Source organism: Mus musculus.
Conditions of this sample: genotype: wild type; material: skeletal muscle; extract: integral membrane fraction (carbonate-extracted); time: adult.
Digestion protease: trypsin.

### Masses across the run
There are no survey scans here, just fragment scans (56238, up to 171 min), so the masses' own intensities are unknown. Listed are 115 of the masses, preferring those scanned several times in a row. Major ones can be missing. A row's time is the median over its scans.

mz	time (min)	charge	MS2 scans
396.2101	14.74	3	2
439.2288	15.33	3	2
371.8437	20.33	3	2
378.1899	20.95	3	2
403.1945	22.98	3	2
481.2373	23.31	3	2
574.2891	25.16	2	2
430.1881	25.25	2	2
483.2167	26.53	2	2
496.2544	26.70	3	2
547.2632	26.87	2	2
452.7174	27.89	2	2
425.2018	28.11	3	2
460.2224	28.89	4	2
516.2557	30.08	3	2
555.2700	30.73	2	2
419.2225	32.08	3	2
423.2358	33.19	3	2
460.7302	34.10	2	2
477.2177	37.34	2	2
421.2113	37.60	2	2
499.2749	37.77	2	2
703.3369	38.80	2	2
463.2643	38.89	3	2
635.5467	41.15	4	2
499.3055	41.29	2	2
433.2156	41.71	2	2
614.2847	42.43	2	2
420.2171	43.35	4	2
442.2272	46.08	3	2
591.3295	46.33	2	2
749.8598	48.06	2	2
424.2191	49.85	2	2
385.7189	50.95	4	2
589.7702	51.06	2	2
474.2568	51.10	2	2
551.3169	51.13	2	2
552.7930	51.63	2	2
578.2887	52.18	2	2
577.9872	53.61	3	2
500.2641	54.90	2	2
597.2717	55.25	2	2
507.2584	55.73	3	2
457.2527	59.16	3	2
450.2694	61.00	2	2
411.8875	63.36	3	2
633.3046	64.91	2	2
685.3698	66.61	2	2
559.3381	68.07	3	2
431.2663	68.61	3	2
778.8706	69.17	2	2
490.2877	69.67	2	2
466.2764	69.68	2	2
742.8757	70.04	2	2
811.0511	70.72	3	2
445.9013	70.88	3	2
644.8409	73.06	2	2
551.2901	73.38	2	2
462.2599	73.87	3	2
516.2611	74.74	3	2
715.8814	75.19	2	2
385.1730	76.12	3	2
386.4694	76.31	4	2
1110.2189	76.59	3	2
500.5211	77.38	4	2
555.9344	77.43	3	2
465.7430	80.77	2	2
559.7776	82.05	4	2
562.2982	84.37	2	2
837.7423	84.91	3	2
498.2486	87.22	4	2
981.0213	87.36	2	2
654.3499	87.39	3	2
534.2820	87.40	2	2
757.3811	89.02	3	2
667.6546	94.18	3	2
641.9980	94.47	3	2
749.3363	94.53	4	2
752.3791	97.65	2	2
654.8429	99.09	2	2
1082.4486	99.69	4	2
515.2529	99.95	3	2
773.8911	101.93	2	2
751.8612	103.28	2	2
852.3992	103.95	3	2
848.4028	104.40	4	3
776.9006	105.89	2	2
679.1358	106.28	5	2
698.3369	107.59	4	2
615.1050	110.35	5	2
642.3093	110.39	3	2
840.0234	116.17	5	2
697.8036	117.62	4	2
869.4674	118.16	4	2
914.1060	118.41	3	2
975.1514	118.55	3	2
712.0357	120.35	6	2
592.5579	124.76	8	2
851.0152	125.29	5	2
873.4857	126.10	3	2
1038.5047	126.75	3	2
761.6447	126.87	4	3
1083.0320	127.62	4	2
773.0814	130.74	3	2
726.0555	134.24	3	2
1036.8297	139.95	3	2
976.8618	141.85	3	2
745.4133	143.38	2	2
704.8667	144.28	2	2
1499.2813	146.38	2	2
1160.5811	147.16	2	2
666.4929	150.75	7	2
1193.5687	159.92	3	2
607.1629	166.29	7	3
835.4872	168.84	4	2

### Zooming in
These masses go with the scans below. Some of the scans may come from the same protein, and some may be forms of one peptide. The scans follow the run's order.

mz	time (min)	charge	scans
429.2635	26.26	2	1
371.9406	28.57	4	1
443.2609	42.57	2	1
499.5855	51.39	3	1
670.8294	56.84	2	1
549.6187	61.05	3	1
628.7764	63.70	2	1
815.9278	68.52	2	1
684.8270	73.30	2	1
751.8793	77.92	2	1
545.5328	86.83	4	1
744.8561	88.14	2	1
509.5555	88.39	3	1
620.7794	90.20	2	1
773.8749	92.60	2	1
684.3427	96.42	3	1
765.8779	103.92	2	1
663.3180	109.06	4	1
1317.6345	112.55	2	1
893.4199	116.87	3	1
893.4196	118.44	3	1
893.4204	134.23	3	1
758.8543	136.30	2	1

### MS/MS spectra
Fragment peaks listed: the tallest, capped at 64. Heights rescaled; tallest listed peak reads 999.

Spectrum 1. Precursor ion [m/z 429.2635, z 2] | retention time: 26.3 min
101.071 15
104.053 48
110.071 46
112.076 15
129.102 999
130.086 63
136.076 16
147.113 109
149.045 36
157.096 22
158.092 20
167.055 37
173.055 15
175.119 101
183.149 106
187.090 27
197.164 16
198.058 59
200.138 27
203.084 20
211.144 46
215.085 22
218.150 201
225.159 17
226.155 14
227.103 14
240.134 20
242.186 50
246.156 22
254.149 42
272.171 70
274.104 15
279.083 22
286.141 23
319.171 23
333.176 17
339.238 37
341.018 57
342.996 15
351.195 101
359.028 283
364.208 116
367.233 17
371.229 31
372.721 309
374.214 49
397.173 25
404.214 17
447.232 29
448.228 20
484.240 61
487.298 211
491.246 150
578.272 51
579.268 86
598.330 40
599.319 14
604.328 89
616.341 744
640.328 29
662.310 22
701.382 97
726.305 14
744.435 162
Putative peptide: IKELQAR
Confidence in the match: 45%
Next best: LKELQAR - 45%
These differ only by I and L, which have the same mass.
From: Myosin-4 (Myh4, Q5SX39) (or a close relative)
Assignments, assuming the first:
175.119 y1+
246.156 y2+
374.214 y3+
487.298 y4+
616.341 y5+
744.435 y6+
372.721 y6++
242.186 b2+
371.229 b3+
158.092 y1-NH3+
598.330 y5-H2O+
599.319 y5-NH3+
364.208 y6-NH3++
225.159 b2-NH3+
101.071 immonium Q

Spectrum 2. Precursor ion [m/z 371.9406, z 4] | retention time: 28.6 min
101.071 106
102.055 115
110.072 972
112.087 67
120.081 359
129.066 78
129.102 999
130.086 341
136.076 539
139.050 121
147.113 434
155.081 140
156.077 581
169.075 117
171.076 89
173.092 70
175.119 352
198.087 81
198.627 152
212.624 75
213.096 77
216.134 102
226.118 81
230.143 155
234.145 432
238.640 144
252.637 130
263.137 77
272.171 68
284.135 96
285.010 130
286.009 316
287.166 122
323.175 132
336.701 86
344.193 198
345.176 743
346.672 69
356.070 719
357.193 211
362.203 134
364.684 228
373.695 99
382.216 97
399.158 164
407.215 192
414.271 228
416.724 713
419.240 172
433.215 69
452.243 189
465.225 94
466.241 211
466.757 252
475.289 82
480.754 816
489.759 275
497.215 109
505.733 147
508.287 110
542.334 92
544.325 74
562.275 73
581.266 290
Putative peptide: KKEFEM[Oxidation]SNLQSK
Confidence in the match: 90%
From: Myosin-4 (Myh4, Q5SX39) (or a close relative)
Assignments:
147.113 y1+
234.145 y2+
362.203 y3+
475.289 y4+
129.102 b2++
505.733 b8++
562.275 b9++
130.086 y1-NH3+
216.134 y2-H2O+
344.193 y3-H2O+
345.176 y3-NH3+
173.092 y3-NH3++
497.215 b8-NH3++
101.071 immonium Q
102.055 immonium E
120.081 immonium F

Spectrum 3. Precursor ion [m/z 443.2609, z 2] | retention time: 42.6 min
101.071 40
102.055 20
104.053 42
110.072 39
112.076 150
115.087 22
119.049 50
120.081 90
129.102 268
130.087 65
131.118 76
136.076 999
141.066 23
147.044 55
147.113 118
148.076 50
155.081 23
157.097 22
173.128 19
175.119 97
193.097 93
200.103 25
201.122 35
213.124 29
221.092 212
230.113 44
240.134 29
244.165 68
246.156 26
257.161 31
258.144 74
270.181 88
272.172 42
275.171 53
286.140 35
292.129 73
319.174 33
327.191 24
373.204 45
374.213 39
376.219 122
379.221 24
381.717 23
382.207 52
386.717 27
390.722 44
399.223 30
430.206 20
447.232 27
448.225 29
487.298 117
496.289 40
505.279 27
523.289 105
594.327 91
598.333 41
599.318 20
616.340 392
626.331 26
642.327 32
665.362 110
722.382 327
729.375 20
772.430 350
Putative peptide: IK[Formyl]ELQAR
Confidence in the match: 45%
Next best: LK[Formyl]ELQAR - 45%
These differ only by I and L, which have the same mass.
From: Myosin-4 (Myh4, Q5SX39) (or a close relative)
Assignments, assuming the first:
175.119 y1+
246.156 y2+
374.213 y3+
487.298 y4+
616.340 y5+
772.430 y6+
386.717 y6++
270.181 b2+
399.223 b3+
598.333 y5-H2O+
599.318 y5-NH3+
101.071 immonium Q
102.055 immonium E

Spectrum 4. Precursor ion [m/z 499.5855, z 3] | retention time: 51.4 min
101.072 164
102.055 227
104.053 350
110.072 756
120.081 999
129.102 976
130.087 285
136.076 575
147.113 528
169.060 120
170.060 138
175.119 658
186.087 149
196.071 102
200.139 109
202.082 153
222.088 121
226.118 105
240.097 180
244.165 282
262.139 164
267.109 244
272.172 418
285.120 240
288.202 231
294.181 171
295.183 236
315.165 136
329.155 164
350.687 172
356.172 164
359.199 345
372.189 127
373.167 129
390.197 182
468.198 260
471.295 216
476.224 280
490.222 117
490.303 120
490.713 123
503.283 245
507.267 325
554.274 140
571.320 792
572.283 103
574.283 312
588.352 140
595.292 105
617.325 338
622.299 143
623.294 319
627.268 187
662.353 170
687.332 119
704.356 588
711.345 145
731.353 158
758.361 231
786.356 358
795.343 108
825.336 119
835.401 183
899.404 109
Putative peptide: KKEFEMSNLQS[Formyl]K
Confidence in the match: 90%
From: Myosin-4 (Myh4, Q5SX39) (or a close relative)
Assignments:
147.113 y1+
262.139 y2+
390.197 y3+
503.283 y4+
617.325 y5+
704.356 y6+
835.401 y7+
129.102 b2++
662.353 b5+
554.274 b9++
130.087 y1-NH3+
372.189 y3-H2O+
373.167 y3-NH3+
687.332 y6-NH3+
315.165 internal SNL
101.072 immonium Q
102.055 immonium E
104.053 immonium M
120.081 immonium F

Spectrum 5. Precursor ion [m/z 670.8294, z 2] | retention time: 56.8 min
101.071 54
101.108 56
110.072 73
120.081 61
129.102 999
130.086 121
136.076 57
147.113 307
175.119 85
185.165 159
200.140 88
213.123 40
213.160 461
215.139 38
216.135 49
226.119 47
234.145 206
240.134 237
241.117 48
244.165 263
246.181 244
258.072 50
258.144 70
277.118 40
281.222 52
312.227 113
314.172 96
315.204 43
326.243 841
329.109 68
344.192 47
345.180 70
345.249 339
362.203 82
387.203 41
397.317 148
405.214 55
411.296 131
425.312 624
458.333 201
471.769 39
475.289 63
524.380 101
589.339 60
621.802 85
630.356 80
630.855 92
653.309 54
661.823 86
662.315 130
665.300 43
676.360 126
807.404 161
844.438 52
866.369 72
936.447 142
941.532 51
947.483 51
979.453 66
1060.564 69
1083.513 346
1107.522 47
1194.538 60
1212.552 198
Against scan 2, this peptide measures about 144.09 Da lighter. Recurring here: scan 2's y1+, y2+, y3+ and y4+.
Putative peptide: KEFEMSNLQSK
Confidence in the match: 99%
From: Myosin-4 (Myh4, Q5SX39) (or a close relative)
Assignments:
147.113 y1+
234.145 y2+
362.203 y3+
475.289 y4+
676.360 y6+
807.404 y7+
936.447 y8+
1083.513 y9+
1212.552 y10+
258.144 b2+
405.214 b3+
665.300 b5+
866.369 b7+
979.453 b8+
1107.522 b9+
1194.538 b10+
129.102 y1-H2O+
130.086 y1-NH3+
216.135 y2-H2O+
344.192 y3-H2O+
345.180 y3-NH3+
240.134 b2-H2O+
241.117 b2-NH3+
387.203 b3-H2O+
101.108 a1+
661.823 precursor-H2O++
662.315 precursor-NH3++
101.071 immonium Q
120.081 immonium F

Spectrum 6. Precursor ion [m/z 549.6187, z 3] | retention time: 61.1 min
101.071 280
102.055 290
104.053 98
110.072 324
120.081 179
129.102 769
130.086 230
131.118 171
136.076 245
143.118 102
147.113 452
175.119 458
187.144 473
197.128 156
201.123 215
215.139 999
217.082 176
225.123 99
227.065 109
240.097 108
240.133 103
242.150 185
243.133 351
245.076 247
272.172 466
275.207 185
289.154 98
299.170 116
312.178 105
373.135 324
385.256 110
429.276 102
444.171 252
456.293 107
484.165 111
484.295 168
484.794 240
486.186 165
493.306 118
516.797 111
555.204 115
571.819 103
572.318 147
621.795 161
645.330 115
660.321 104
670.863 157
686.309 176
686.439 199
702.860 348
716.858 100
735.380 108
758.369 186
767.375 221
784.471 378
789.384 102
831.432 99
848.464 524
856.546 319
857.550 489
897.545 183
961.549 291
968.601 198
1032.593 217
Putative peptide: IEDEQALGM[Oxidation]QLQKK
Confidence in the match: 99%
From: Myosin-4 (Myh4, Q5SX39) (or a close relative)
Assignments:
147.113 y1+
275.207 y2+
848.464 y7+
961.549 y8+
1032.593 y9+
516.797 y9++
702.860 y12++
767.375 y13++
243.133 b2+
686.309 b6+
129.102 y1-H2O+
130.086 y1-NH3+
385.256 y3-H2O+
784.471 y7-CH4SO+
831.432 y7-NH3+
897.545 y8-CH4SO+
484.794 y9-CH4SO++
572.318 y10-NH3++
670.863 y12-CH4SO++
735.380 y13-CH4SO++
758.369 y13-H2O++
225.123 b2-H2O+
215.139 a2+
242.150 internal ALG
373.135 internal DEQ
444.171 internal DEQA
101.071 immonium Q
102.055 immonium E
104.053 immonium M

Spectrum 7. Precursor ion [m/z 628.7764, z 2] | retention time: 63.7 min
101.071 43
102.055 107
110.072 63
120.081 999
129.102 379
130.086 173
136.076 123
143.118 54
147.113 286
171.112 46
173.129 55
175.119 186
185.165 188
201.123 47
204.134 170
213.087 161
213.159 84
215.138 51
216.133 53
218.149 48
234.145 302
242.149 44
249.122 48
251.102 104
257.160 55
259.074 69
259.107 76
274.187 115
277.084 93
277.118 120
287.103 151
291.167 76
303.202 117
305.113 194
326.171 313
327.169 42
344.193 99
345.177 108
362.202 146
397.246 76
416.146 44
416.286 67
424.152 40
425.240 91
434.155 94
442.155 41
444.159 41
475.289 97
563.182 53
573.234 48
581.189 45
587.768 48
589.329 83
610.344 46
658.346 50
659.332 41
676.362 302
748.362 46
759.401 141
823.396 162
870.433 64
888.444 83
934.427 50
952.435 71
Against scan 2, the neutral mass is about 228.20 Da lighter. Recurring here: scan 2's y1+, y2+, y3+ and y4+.
Putative peptide: [Formyl]-EFEM[Oxidation]SNLQSK
Confidence in the match: 75%
From: Myosin-4 (Myh4, Q5SX39) (or a close relative), if the peptide is right
Assignments:
147.113 y1+
234.145 y2+
362.202 y3+
475.289 y4+
589.329 y5+
676.362 y6+
823.396 y7+
952.435 y8+
305.113 b2+
434.155 b3+
581.189 b4+
129.102 y1-H2O+
130.086 y1-NH3+
216.133 y2-H2O+
344.193 y3-H2O+
345.177 y3-NH3+
658.346 y6-H2O+
659.332 y6-NH3+
759.401 y7-CH4SO+
888.444 y8-CH4SO+
934.427 y8-H2O+
287.103 b2-H2O+
416.146 b3-H2O+
563.182 b4-H2O+
277.118 a2+
242.149 internal LQ
259.074 internal EM[Oxidation]-H2O
277.084 internal EM[Oxidation]
424.152 internal FEM[Oxidation]
101.071 immonium Q
102.055 immonium E
120.081 immonium F

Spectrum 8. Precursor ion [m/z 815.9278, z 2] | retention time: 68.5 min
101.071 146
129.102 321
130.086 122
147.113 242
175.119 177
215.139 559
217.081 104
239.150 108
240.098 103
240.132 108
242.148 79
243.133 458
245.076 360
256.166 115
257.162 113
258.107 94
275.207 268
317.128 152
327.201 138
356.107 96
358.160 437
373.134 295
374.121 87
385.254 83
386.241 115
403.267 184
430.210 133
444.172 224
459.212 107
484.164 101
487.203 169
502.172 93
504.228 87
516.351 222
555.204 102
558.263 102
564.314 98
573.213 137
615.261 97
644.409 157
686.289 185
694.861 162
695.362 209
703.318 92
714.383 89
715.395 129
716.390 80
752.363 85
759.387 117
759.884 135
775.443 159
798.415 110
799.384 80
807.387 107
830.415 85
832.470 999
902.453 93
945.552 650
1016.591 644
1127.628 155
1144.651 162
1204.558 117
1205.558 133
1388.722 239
Compared with scan 6, the neutral mass is about 15.99 Da lighter. The peaks in common include scan 6's b2+, y1+ and y2+. Moved by the same mass, divided by the ion's charge: scan 6's y7+ to 832.470, y8+ to 945.552, y9+ to 1016.591, y12++ to 694.861, y13++ to 759.387.
Putative peptide: IEDEQALGMQLQKK
Confidence in the match: 99%
From: Myosin-4 (Myh4, Q5SX39) (or a close relative)
Assignments:
147.113 y1+
275.207 y2+
403.267 y3+
516.351 y4+
644.409 y5+
775.443 y6+
832.470 y7+
945.552 y8+
1016.591 y9+
1144.651 y10+
1388.722 y12+
694.861 y12++
759.387 y13++
243.133 b2+
358.160 b3+
487.203 b4+
615.261 b5+
799.384 b7+
129.102 y1-H2O+
130.086 y1-NH3+
385.254 y3-H2O+
386.241 y3-NH3+
1127.628 y10-NH3+
564.314 y10-NH3++
215.139 a2+
217.081 internal ED-CO
240.098 internal EQ-H2O
242.148 internal QL
245.076 internal ED
257.162 internal QK
258.107 internal EQ
317.128 internal GMQ
356.107 internal EDE-H2O
373.134 internal DEQ
374.121 internal EDE
430.210 internal LGMQ
444.172 internal DEQA
101.071 immonium Q
695.362 y12++ iso1
759.884 y13++ iso1

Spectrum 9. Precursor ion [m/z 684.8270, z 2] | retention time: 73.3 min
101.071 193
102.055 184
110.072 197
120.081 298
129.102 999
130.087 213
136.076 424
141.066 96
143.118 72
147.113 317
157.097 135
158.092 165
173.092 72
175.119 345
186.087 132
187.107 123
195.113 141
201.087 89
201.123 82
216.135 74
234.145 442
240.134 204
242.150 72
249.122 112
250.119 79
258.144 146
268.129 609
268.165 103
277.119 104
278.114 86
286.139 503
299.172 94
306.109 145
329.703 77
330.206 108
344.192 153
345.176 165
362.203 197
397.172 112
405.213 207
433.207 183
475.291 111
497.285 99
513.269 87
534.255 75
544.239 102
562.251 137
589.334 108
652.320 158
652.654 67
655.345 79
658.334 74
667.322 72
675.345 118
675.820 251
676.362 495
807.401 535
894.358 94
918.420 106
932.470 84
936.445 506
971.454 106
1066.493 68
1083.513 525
Compared with scan 5, the neutral mass is about 28.00 Da heavier. Shared peaks include that scan's y1+, y2+, y3+, y4+, y6+, y7+, y8+ and y9+. Moved by the same mass: scan 5's b2+ to 286.139, b3+ to 433.207, b7+ to 894.358.
Putative peptide: [Formyl]-KEFEMSNLQSK
Confidence in the match: 85%
From: Myosin-4 (Myh4, Q5SX39) (or a close relative)
Assignments:
147.113 y1+
234.145 y2+
362.203 y3+
475.291 y4+
589.334 y5+
676.362 y6+
807.401 y7+
936.445 y8+
1083.513 y9+
157.097 b1+
286.139 b2+
433.207 b3+
562.251 b4+
894.358 b7+
130.087 y1-NH3+
216.135 y2-H2O+
344.192 y3-H2O+
345.176 y3-NH3+
1066.493 y9-NH3+
268.129 b2-H2O+
544.239 b4-H2O+
129.102 a1+
258.144 a2+
405.213 a3+
534.255 a4+
675.820 precursor-H2O++
242.150 internal LQ
249.122 internal EF-CO
277.119 internal EF
101.071 immonium Q
102.055 immonium E
120.081 immonium F

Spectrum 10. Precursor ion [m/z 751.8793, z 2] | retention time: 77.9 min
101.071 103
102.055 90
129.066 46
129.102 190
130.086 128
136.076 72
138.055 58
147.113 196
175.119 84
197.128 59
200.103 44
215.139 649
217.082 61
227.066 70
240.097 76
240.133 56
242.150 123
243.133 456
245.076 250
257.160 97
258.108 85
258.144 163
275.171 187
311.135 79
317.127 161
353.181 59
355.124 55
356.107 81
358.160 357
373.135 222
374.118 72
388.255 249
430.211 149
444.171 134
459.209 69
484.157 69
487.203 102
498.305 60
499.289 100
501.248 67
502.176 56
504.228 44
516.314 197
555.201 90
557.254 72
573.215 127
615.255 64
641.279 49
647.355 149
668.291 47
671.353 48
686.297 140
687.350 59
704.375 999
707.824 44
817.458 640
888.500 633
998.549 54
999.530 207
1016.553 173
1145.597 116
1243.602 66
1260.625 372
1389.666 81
Compared with scan 8, the neutral mass is about 128.10 Da lighter. The peaks in common include that scan's b2+, b3+, b4+, b5+ and y1+. Shifted by that mass: that scan's y3+ to 275.171 (y2+ here), y4+ to 388.255 (y3+ here), y5+ to 516.314 (y4+ here), y6+ to 647.355 (y5+ here), y7+ to 704.375 (y6+ here).
Putative peptide: IEDEQALGMQLQK
Confidence in the match: 99%
From: Myosin-4 (Myh4, Q5SX39) (or a close relative)
Assignments:
147.113 y1+
275.171 y2+
388.255 y3+
516.314 y4+
647.355 y5+
704.375 y6+
817.458 y7+
888.500 y8+
1016.553 y9+
1145.597 y10+
1260.625 y11+
1389.666 y12+
243.133 b2+
358.160 b3+
487.203 b4+
615.255 b5+
686.297 b6+
129.102 y1-H2O+
130.086 y1-NH3+
257.160 y2-H2O+
258.144 y2-NH3+
498.305 y4-H2O+
499.289 y4-NH3+
687.350 y6-NH3+
999.530 y9-NH3+
1243.602 y11-NH3+
668.291 b6-H2O+
215.139 a2+
459.209 a4+
200.103 internal QA
217.082 internal ED-CO
227.066 internal ED-H2O
240.097 internal EQ-H2O
242.150 internal QL
245.076 internal ED
258.108 internal EQ
317.127 internal GMQ
355.124 internal DEQ-H2O
356.107 internal EDE-H2O
373.135 internal DEQ
374.118 internal EDE
430.211 internal LGMQ
444.171 internal DEQA
501.248 internal MQLQ
502.176 internal EDEQ
101.071 immonium Q
102.055 immonium E

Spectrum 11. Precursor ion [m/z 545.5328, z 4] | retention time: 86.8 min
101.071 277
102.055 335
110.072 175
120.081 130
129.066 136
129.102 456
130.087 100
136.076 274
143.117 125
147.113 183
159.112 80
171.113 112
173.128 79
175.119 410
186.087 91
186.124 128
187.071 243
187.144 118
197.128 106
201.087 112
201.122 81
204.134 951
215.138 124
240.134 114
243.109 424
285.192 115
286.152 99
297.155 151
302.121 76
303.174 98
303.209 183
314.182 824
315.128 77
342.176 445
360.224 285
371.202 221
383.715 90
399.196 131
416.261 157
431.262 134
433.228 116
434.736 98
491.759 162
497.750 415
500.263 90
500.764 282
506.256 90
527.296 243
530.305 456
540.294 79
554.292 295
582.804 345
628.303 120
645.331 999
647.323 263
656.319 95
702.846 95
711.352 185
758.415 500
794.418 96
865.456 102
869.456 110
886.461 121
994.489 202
Putative peptide: KK[Formyl]HADSVAELGEQIDNLQR
Confidence in the match: 55%
Next best: KKHADS[Formyl]VAELGEQIDNLQR - 15%; [Formyl]-KKHADSVAELGEQIDNLQR - 10%
The doubt is over which residue is modified.
From: Myosin-4 (Myh4, Q5SX39) (or a close relative), if the peptide is right
Assignments, assuming the first:
175.119 y1+
303.174 y2+
416.261 y3+
530.305 y4+
645.331 y5+
758.415 y6+
886.461 y7+
285.192 b2+
794.418 b7+
865.456 b8+
433.228 b8++
994.489 b9+
497.750 b9++
554.292 b10++
582.804 b11++
647.323 b12++
711.352 b13++
286.152 y2-NH3+
628.303 y5-NH3+
371.202 y6-NH3++
869.456 y7-NH3+
434.736 y7-H2O++
702.846 b13-NH3++
143.117 internal VA-CO
171.113 internal VA
187.071 internal AD
201.087 internal AE
315.128 internal GEQ
101.071 immonium Q
102.055 immonium E
110.072 immonium H

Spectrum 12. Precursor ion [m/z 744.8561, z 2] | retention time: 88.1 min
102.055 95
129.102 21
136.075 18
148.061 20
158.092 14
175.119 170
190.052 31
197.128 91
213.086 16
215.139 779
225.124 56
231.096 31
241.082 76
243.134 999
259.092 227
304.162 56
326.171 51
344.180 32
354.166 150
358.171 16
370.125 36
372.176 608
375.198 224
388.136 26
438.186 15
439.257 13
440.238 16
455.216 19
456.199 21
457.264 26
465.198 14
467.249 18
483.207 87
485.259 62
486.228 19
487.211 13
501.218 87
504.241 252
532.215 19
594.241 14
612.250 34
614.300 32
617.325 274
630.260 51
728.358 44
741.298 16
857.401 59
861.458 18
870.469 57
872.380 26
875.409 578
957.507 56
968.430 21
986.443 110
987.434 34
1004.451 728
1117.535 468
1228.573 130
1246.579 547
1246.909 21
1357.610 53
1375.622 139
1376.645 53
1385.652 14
Putative peptide: IEELEEEIEAER
Confidence in the match: 50%
Next best: IEELEEELEAER - 50%
These differ only by I and L, which have the same mass.
From: Myosin-4 (Myh4, Q5SX39) (or a close relative)
Assignments, assuming the first:
175.119 y1+
304.162 y2+
375.198 y3+
504.241 y4+
617.325 y5+
875.409 y7+
1004.451 y8+
1117.535 y9+
1246.579 y10+
1375.622 y11+
243.134 b2+
372.176 b3+
485.259 b4+
614.300 b5+
872.380 b7+
158.092 y1-NH3+
358.171 y3-NH3+
486.228 y4-H2O+
487.211 y4-NH3+
728.358 y6-H2O+
857.401 y7-H2O+
986.443 y8-H2O+
987.434 y8-NH3+
1228.573 y10-H2O+
1357.610 y11-H2O+
225.124 b2-H2O+
354.166 b3-H2O+
467.249 b4-H2O+
215.139 a2+
344.180 a3+
457.264 a4+
231.096 internal EE-CO
241.082 internal EE-H2O
259.092 internal EE
370.125 internal EEE-H2O
388.136 internal EEE
501.218 internal EELE
102.055 immonium E

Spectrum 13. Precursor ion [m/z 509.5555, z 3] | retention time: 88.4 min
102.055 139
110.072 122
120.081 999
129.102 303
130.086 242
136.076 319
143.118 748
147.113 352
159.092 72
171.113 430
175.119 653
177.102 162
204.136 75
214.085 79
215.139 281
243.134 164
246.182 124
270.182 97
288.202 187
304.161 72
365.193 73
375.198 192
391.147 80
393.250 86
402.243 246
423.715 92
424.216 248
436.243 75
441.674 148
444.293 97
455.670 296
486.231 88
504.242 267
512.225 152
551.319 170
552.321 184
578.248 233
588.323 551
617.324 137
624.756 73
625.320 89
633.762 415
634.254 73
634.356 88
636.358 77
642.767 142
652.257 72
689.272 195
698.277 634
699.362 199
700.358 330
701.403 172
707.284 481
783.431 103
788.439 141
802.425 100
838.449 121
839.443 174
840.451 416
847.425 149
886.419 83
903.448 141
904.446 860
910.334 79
Putative peptide: IEELEEEIEAER and a calcium ion in place of two protons (+37.947 Da), position not fixed by the fragments
Confidence in the match: 45%
Next best: IEELEEELEAER and a calcium ion in place of two protons (+37.947 Da), position not fixed by the fragments - 45%
These differ only by I and L, which have the same mass.
From: Myosin-4 (Myh4, Q5SX39) (or a close relative)
Assignments, assuming the first:
175.119 y1+
304.161 y2+
375.198 y3+
504.242 y4+
617.324 y5+
578.248 y9++
642.767 y10++
707.284 y11++
243.134 b2+
910.334 b7+
486.231 y4-H2O+
633.762 y10-H2O++
634.254 y10-NH3++
698.277 y11-H2O++
215.139 a2+
102.055 immonium E

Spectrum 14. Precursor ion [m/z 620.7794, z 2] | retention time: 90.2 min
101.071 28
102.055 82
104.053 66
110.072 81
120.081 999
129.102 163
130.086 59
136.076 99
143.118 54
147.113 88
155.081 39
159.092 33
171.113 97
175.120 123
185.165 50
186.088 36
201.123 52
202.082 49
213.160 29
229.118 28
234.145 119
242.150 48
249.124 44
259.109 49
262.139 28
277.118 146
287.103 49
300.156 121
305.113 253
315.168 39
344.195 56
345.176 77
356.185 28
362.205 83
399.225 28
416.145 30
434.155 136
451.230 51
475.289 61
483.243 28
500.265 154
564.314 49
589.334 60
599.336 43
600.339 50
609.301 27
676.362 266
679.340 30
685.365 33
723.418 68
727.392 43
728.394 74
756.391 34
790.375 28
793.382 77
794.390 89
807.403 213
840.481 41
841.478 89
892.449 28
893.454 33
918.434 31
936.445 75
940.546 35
Relative to scan 9, the neutral mass is about 128.10 Da lighter. The peaks in common include that scan's y1+, y2+, y3+, y4+, y5+, y6+, y7+ and y8+. Moved by the same mass: that scan's b3+ to 305.113 (b2+ here), b4+ to 434.155 (b3+ here).
Putative peptide: [Formyl]-EFEMSNLQSK
Confidence in the match: 85%
From: Myosin-4 (Myh4, Q5SX39) (or a close relative)
Assignments:
147.113 y1+
234.145 y2+
362.205 y3+
475.289 y4+
589.334 y5+
676.362 y6+
807.403 y7+
936.445 y8+
305.113 b2+
434.155 b3+
129.102 y1-H2O+
130.086 y1-NH3+
344.195 y3-H2O+
345.176 y3-NH3+
790.375 y7-NH3+
918.434 y8-H2O+
287.103 b2-H2O+
416.145 b3-H2O+
277.118 a2+
202.082 internal SN
242.150 internal LQ
315.168 internal SNL
101.071 immonium Q
102.055 immonium E
104.053 immonium M
120.081 immonium F

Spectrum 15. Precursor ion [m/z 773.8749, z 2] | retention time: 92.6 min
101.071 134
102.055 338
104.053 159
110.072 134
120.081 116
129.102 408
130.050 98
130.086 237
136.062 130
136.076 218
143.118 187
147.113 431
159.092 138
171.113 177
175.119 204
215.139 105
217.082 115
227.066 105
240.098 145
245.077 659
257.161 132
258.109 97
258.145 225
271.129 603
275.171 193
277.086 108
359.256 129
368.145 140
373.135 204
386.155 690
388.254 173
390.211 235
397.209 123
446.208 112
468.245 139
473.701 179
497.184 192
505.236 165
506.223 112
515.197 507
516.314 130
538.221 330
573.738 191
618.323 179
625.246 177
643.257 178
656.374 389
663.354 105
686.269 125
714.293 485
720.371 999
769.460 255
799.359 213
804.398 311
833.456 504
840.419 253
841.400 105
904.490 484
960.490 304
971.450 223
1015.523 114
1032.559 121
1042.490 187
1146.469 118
Against scan 10, the neutral mass is about 43.99 Da heavier. Shared peaks include that scan's y1+, y2+, y3+ and y4+.
Putative peptide: [Formyl]-IEDEQALGM[Oxidation]QLQK
Confidence in the match: 90%
From: Myosin-4 (Myh4, Q5SX39) (or a close relative)
Assignments:
147.113 y1+
275.171 y2+
388.254 y3+
516.314 y4+
663.354 y5+
720.371 y6+
833.456 y7+
904.490 y8+
1032.559 y9+
271.129 b2+
386.155 b3+
515.197 b4+
643.257 b5+
714.293 b6+
129.102 y1-H2O+
130.086 y1-NH3+
257.161 y2-H2O+
258.145 y2-NH3+
656.374 y6-CH4SO+
769.460 y7-CH4SO+
1015.523 y9-NH3+
368.145 b3-H2O+
497.184 b4-H2O+
625.246 b5-H2O+
143.118 internal LG-CO
171.113 internal LG
217.082 internal ED-CO
227.066 internal ED-H2O
240.098 internal EQ-H2O
245.077 internal ED
258.109 internal EQ
373.135 internal DEQ
446.208 internal LGM[Oxidation]Q
101.071 immonium Q
102.055 immonium E
104.053 immonium M

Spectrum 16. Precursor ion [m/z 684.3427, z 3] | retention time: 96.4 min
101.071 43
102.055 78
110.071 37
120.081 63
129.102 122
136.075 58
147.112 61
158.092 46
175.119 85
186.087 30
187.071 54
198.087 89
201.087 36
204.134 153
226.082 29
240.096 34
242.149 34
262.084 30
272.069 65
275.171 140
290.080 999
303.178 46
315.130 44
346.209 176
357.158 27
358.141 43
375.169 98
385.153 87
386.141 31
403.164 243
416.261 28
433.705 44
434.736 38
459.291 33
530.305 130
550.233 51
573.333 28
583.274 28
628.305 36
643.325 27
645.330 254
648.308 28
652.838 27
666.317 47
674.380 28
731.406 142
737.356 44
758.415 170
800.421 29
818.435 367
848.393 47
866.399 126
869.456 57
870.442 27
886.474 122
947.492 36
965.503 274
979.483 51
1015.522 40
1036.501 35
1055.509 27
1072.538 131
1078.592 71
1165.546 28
Putative peptide: KHADS[Formyl]VAELGEQIDNLQR
Confidence in the match: 40%
Next best: [Formyl]-KHADSVAELGEQIDNLQR - 30%
The doubt is over which residue is modified.
From: Myosin-4 (Myh4, Q5SX39) (or a close relative), if the peptide is right
Assignments, assuming the first:
175.119 y1+
303.178 y2+
416.261 y3+
530.305 y4+
645.330 y5+
758.415 y6+
886.474 y7+
1015.522 y8+
1072.538 y9+
666.317 b6+
737.356 b7+
866.399 b8+
433.705 b8++
979.483 b9+
1036.501 b10+
1165.546 b11+
583.274 b11++
158.092 y1-NH3+
628.305 y5-NH3+
869.456 y7-NH3+
434.736 y7-H2O++
1055.509 y9-NH3+
648.308 b6-H2O+
848.393 b8-H2O+
315.130 internal GEQ
101.071 immonium Q
102.055 immonium E
110.071 immonium H

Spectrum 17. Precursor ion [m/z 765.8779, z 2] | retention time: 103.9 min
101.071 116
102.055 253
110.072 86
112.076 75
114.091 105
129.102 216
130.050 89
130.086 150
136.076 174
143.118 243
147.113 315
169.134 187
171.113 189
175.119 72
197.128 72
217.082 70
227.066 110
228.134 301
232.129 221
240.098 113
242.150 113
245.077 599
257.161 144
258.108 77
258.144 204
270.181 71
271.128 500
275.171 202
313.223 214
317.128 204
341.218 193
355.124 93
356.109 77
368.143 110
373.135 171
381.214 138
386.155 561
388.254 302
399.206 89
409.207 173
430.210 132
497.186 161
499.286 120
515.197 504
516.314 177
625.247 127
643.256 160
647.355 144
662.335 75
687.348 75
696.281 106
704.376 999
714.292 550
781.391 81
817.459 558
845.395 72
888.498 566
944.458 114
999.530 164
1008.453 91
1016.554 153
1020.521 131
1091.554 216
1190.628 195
Compared with scan 15, the neutral mass is about 15.99 Da lighter. Recurring here: scan 15's b3+, b4+, b5+, b6+, y1+, y2+, y3+ and y4+. Shifted by that mass: scan 15's y5+ to 647.355, y6+ to 704.376, y7+ to 817.459, y8+ to 888.498, y9+ to 1016.554.
Putative peptide: [Formyl]-IEDEQALGMQLQK
Confidence in the match: 90%
From: Myosin-4 (Myh4, Q5SX39) (or a close relative)
Assignments:
147.113 y1+
275.171 y2+
388.254 y3+
516.314 y4+
647.355 y5+
704.376 y6+
817.459 y7+
888.498 y8+
1016.554 y9+
271.128 b2+
386.155 b3+
515.197 b4+
643.256 b5+
714.292 b6+
129.102 y1-H2O+
130.086 y1-NH3+
257.161 y2-H2O+
258.144 y2-NH3+
499.286 y4-NH3+
687.348 y6-NH3+
999.530 y9-NH3+
368.143 b3-H2O+
497.186 b4-H2O+
625.247 b5-H2O+
696.281 b6-H2O+
114.091 a1+
143.118 internal LG-CO
171.113 internal LG
217.082 internal ED-CO
227.066 internal ED-H2O
240.098 internal EQ-H2O
242.150 internal QL
245.077 internal ED
258.108 internal EQ
317.128 internal GMQ
355.124 internal DEQ-H2O
373.135 internal DEQ
430.210 internal LGMQ
101.071 immonium Q
102.055 immonium E

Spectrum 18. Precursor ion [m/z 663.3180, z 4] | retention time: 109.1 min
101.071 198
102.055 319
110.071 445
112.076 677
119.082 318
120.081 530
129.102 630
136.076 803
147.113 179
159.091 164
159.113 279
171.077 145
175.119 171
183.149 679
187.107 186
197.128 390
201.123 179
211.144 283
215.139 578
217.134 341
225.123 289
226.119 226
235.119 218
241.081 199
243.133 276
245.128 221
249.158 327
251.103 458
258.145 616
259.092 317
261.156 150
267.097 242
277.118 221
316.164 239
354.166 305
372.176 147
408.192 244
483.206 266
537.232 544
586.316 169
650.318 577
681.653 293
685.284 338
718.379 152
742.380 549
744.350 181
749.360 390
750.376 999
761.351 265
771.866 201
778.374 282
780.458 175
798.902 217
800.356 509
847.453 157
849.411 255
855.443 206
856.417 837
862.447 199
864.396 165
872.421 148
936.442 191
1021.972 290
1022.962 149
Putative peptide: ELEEISERLEEAGGATSAQIEM[Oxidation]NK
Confidence in the match: 90%
From: Myosin-4 (Myh4, Q5SX39) (or a close relative)
Assignments:
147.113 y1+
261.156 y2+
408.192 y3+
537.232 y4+
650.318 y5+
778.374 y6+
849.411 y7+
936.442 y8+
243.133 b2+
372.176 b3+
771.866 b14++
129.102 y1-H2O+
586.316 y5-CH4SO+
761.351 y6-NH3+
225.123 b2-H2O+
354.166 b3-H2O+
483.206 b4-H2O+
102.055 a1+
215.139 a2+
101.071 immonium Q

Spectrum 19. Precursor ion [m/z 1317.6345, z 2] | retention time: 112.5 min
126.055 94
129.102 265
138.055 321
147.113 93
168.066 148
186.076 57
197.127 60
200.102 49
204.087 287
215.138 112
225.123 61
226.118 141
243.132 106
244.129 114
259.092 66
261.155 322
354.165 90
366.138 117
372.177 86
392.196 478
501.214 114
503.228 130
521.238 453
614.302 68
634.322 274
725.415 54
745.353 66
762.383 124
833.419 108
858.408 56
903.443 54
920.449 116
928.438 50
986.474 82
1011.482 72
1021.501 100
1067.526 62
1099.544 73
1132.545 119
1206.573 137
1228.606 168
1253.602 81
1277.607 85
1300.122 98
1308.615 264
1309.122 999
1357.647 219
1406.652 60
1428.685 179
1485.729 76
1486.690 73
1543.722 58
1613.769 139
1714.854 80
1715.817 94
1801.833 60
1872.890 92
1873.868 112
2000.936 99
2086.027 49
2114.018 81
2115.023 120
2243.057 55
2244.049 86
Compared with scan 18, the neutral mass is about 15.99 Da lighter. The peaks in common include that scan's b2+, b3+, y1+ and y2+. Moved by the same mass: that scan's y3+ to 392.196, y4+ to 521.238, y5+ to 634.322, y6+ to 762.383, y7+ to 833.419.
Putative peptide: ELEEISERLEEAGGATSAQIEMNK
Confidence in the match: 99%
From: Myosin-4 (Myh4, Q5SX39) (or a close relative)
Assignments:
147.113 y1+
261.155 y2+
392.196 y3+
521.238 y4+
634.322 y5+
762.383 y6+
833.419 y7+
920.449 y8+
1021.501 y9+
1206.573 y12+
1277.607 y13+
1406.652 y14+
1067.526 y20++
243.132 b2+
372.177 b3+
501.214 b4+
614.302 b5+
986.474 b8+
1228.606 b10+
1357.647 b11+
1428.685 b12+
1613.769 b15+
1801.833 b17+
1872.890 b18+
2000.936 b19+
2114.018 b20+
2243.057 b21+
129.102 y1-H2O+
244.129 y2-NH3+
503.228 y4-H2O+
745.353 y6-NH3+
1132.545 y11-NH3+
225.123 b2-H2O+
354.165 b3-H2O+
928.438 b18-NH3++
215.138 a2+
2086.027 a20+
1308.615 precursor-H2O++
1309.122 precursor-NH3++
200.102 internal AQ
259.092 internal EE
2115.023 b20+ iso1
2244.049 b21+ iso1

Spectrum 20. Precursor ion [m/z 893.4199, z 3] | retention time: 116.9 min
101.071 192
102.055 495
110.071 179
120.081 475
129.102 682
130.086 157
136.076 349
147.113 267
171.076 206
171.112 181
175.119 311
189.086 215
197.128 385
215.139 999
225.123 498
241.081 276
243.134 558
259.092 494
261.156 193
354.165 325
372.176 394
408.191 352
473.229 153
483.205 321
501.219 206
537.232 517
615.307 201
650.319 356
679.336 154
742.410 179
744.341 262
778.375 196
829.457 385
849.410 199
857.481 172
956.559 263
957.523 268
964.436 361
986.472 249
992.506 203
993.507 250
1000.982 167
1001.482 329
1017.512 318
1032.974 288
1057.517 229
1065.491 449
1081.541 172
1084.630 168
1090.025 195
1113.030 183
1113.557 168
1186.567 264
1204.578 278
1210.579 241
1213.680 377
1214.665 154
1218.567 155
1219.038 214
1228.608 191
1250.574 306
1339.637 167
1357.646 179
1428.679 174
Relative to scan 18, this peptide measures about 27.99 Da heavier. Recurring here: that scan's b3+, y1+, y2+, y3+, y4+, y5+, y6+ and y7+. Shifted by that mass: scan 18's y8+ to 964.436.
Putative peptide: ELEEISERLEEAGGATS[Formyl]AQIEM[Oxidation]NK
Confidence in the match: 90%
From: Myosin-4 (Myh4, Q5SX39) (or a close relative)
Assignments:
147.113 y1+
261.156 y2+
408.191 y3+
537.232 y4+
650.319 y5+
778.375 y6+
849.410 y7+
964.436 y8+
1065.491 y9+
1250.574 y12+
1032.974 y19++
1218.567 y22++
243.134 b2+
372.176 b3+
501.219 b4+
986.472 b8+
1228.608 b10+
1357.646 b11+
679.336 b11++
1428.679 b12+
129.102 y1-H2O+
130.086 y1-NH3+
1186.567 y12-CH4SO+
1000.982 y19-CH4SO++
225.123 b2-H2O+
354.165 b3-H2O+
483.205 b4-H2O+
1081.541 b9-H2O+
1210.579 b10-H2O+
1339.637 b11-H2O+
102.055 a1+
215.139 a2+
241.081 internal EE-H2O
259.092 internal EE
101.071 immonium Q
1001.482 y19-CH4SO++ iso1

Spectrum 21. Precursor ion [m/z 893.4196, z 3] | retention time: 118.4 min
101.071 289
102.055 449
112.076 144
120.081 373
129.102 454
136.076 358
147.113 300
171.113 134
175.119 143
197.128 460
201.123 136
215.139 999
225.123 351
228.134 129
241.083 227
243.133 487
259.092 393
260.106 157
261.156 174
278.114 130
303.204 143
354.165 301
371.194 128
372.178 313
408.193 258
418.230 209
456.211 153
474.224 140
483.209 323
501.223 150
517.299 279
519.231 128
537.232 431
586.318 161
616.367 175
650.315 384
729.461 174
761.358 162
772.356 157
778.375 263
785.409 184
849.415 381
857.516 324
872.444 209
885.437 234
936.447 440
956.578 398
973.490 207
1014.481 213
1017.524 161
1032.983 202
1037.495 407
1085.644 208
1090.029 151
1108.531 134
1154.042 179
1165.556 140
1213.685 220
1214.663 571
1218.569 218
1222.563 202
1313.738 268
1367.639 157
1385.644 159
Same precursor as scan 20, but 2 min later. A modification may sit on another residue here, which would move the fragments between the two sites. The peaks in common include that scan's y2+, y3+, y4+, y5+, y6+, y7+, y19++ and y22++.
Putative peptide: ELEEIS[Formyl]ERLEEAGGATSAQIEM[Oxidation]NK
Confidence in the match: 85%
From: Myosin-4 (Myh4, Q5SX39) (or a close relative)
Assignments:
147.113 y1+
261.156 y2+
408.193 y3+
537.232 y4+
650.315 y5+
778.375 y6+
849.415 y7+
936.447 y8+
1037.495 y9+
1108.531 y10+
1165.556 y11+
1222.563 y12+
1032.983 y19++
1154.042 y21++
1218.569 y22++
243.133 b2+
372.178 b3+
501.223 b4+
1014.481 b8+
1385.644 b11+
129.102 y1-H2O+
519.231 y4-H2O+
586.318 y5-CH4SO+
761.358 y6-NH3+
872.444 y8-CH4SO+
973.490 y9-CH4SO+
225.123 b2-H2O+
354.165 b3-H2O+
483.209 b4-H2O+
1367.639 b11-H2O+
102.055 a1+
215.139 a2+
241.083 internal EE-H2O
259.092 internal EE
371.194 internal QIE
101.071 immonium Q

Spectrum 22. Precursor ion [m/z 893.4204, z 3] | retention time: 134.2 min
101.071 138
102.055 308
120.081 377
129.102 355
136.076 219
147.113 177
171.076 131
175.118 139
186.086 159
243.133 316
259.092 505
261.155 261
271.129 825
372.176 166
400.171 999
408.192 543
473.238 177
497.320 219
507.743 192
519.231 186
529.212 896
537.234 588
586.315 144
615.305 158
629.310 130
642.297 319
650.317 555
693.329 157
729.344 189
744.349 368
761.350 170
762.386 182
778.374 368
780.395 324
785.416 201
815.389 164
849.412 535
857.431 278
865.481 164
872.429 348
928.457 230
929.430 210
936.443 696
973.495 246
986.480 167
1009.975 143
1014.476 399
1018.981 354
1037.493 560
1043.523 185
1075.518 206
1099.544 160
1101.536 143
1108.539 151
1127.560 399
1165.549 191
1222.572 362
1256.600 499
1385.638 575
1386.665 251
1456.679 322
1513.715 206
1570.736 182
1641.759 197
The same precursor as scan 20, but 17 min later. A modification may sit on another residue here, which would move the fragments between the two sites. Shared peaks include scan 20's y1+, y2+, y3+, y4+, y5+, y6+ and y7+.
Putative peptide: [Formyl]-ELEEISERLEEAGGATSAQIEM[Oxidation]NK
Confidence in the match: 90%
From: Myosin-4 (Myh4, Q5SX39) (or a close relative)
Assignments:
147.113 y1+
261.155 y2+
408.192 y3+
537.234 y4+
650.317 y5+
778.374 y6+
849.412 y7+
936.443 y8+
1037.493 y9+
1108.539 y10+
1165.549 y11+
1222.572 y12+
1018.981 y19++
1075.518 y20++
271.129 b2+
400.171 b3+
529.212 b4+
642.297 b5+
1014.476 b8+
507.743 b8++
1127.560 b9+
1256.600 b10+
1385.638 b11+
693.329 b11++
1456.679 b12+
1513.715 b13+
1570.736 b14+
1641.759 b15+
129.102 y1-H2O+
473.238 y4-CH4SO+
519.231 y4-H2O+
586.315 y5-CH4SO+
761.350 y6-NH3+
785.416 y7-CH4SO+
973.495 y9-CH4SO+
1009.975 y19-H2O++
1043.523 y20-CH4SO++
243.133 a2+
372.176 a3+
986.480 a8+
186.086 internal AGG
259.092 internal EE
101.071 immonium Q
102.055 immonium E

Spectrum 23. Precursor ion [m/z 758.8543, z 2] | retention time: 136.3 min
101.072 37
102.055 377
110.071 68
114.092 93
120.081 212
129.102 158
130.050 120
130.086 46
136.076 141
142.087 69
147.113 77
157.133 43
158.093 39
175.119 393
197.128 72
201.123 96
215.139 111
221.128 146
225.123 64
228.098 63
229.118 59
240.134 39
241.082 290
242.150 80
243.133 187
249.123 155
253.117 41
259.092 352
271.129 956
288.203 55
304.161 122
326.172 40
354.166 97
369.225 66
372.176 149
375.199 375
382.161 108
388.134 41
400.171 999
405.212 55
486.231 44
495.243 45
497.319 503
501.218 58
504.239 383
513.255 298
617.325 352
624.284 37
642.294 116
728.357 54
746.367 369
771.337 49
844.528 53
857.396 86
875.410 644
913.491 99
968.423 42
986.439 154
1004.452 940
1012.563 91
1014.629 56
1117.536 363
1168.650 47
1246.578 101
Putative peptide: [Formyl]-IEELEEEIEAER
Confidence in the match: 45%
Next best: [Formyl]-IEELEEELEAER - 45%
These differ only by I and L, which have the same mass.
From: Myosin-4 (Myh4, Q5SX39) (or a close relative)
Assignments, assuming the first:
175.119 y1+
304.161 y2+
375.199 y3+
504.239 y4+
617.325 y5+
746.367 y6+
875.410 y7+
1004.452 y8+
1117.536 y9+
1246.578 y10+
142.087 b1+
271.129 b2+
400.171 b3+
513.255 b4+
642.294 b5+
771.337 b6+
158.093 y1-NH3+
486.231 y4-H2O+
728.357 y6-H2O+
857.396 y7-H2O+
986.439 y8-H2O+
253.117 b2-H2O+
382.161 b3-H2O+
495.243 b4-H2O+
624.284 b5-H2O+
114.092 a1+
243.133 a2+
372.176 a3+
241.082 internal EE-H2O
259.092 internal EE
388.134 internal EEE
501.218 internal EELE
102.055 immonium E

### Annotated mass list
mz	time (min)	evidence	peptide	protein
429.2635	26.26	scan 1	IKELQAR (I or L uncertain)	Myh4 (or a close relative)
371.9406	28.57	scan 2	KKEFEM[Oxidation]SNLQSK	Myh4 (or a close relative)
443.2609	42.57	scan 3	IK[Formyl]ELQAR (I or L uncertain)	Myh4 (or a close relative)
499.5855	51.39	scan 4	KKEFEMSNLQS[Formyl]K	Myh4 (or a close relative)
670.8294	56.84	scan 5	KEFEMSNLQSK	Myh4 (or a close relative)
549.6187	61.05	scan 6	IEDEQALGM[Oxidation]QLQKK	Myh4 (or a close relative)
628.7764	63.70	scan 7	[Formyl]-EFEM[Oxidation]SNLQSK (uncertain)	Myh4 (or a close relative), if the peptide is right
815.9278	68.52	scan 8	IEDEQALGMQLQKK	Myh4 (or a close relative)
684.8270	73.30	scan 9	[Formyl]-KEFEMSNLQSK	Myh4 (or a close relative)
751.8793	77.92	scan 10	IEDEQALGMQLQK	Myh4 (or a close relative)
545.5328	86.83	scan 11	KK[Formyl]HADSVAELGEQIDNLQR (uncertain)	Myh4 (or a close relative), if the peptide is right
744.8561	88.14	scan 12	IEELEEEIEAER (I or L uncertain)	Myh4 (or a close relative)
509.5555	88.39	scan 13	IEELEEEIEAER with a calcium ion in place of two protons (+37.947 Da); the site is not settled (I or L uncertain)	Myh4 (or a close relative)
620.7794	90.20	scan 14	[Formyl]-EFEMSNLQSK	Myh4 (or a close relative)
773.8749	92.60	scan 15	[Formyl]-IEDEQALGM[Oxidation]QLQK	Myh4 (or a close relative)
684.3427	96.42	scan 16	KHADS[Formyl]VAELGEQIDNLQR (only a guess)	Myh4 (or a close relative), if the peptide is right
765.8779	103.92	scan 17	[Formyl]-IEDEQALGMQLQK	Myh4 (or a close relative)
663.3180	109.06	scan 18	ELEEISERLEEAGGATSAQIEM[Oxidation]NK	Myh4 (or a close relative)
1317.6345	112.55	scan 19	ELEEISERLEEAGGATSAQIEMNK	Myh4 (or a close relative)
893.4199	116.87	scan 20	ELEEISERLEEAGGATS[Formyl]AQIEM[Oxidation]NK	Myh4 (or a close relative)
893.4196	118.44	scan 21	ELEEIS[Formyl]ERLEEAGGATSAQIEM[Oxidation]NK	Myh4 (or a close relative)
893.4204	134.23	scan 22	[Formyl]-ELEEISERLEEAGGATSAQIEM[Oxidation]NK	Myh4 (or a close relative)
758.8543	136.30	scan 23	[Formyl]-IEELEEEIEAER (I or L uncertain)	Myh4 (or a close relative)

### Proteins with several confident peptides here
- Scans 1, 2, 3, 4, 5, 6, 8, 9, 10, 12, 13, 14, 15, 17, 18, 19, 20, 21, 22 and 23: 8 peptides of Myosin-4 (Myh4, Q5SX39). These scans cover residues 1086-1130 and 1146-1169 of its 1939 residues. Each could also come from a close relative. Scans 7, 11 and 16 may belong here too.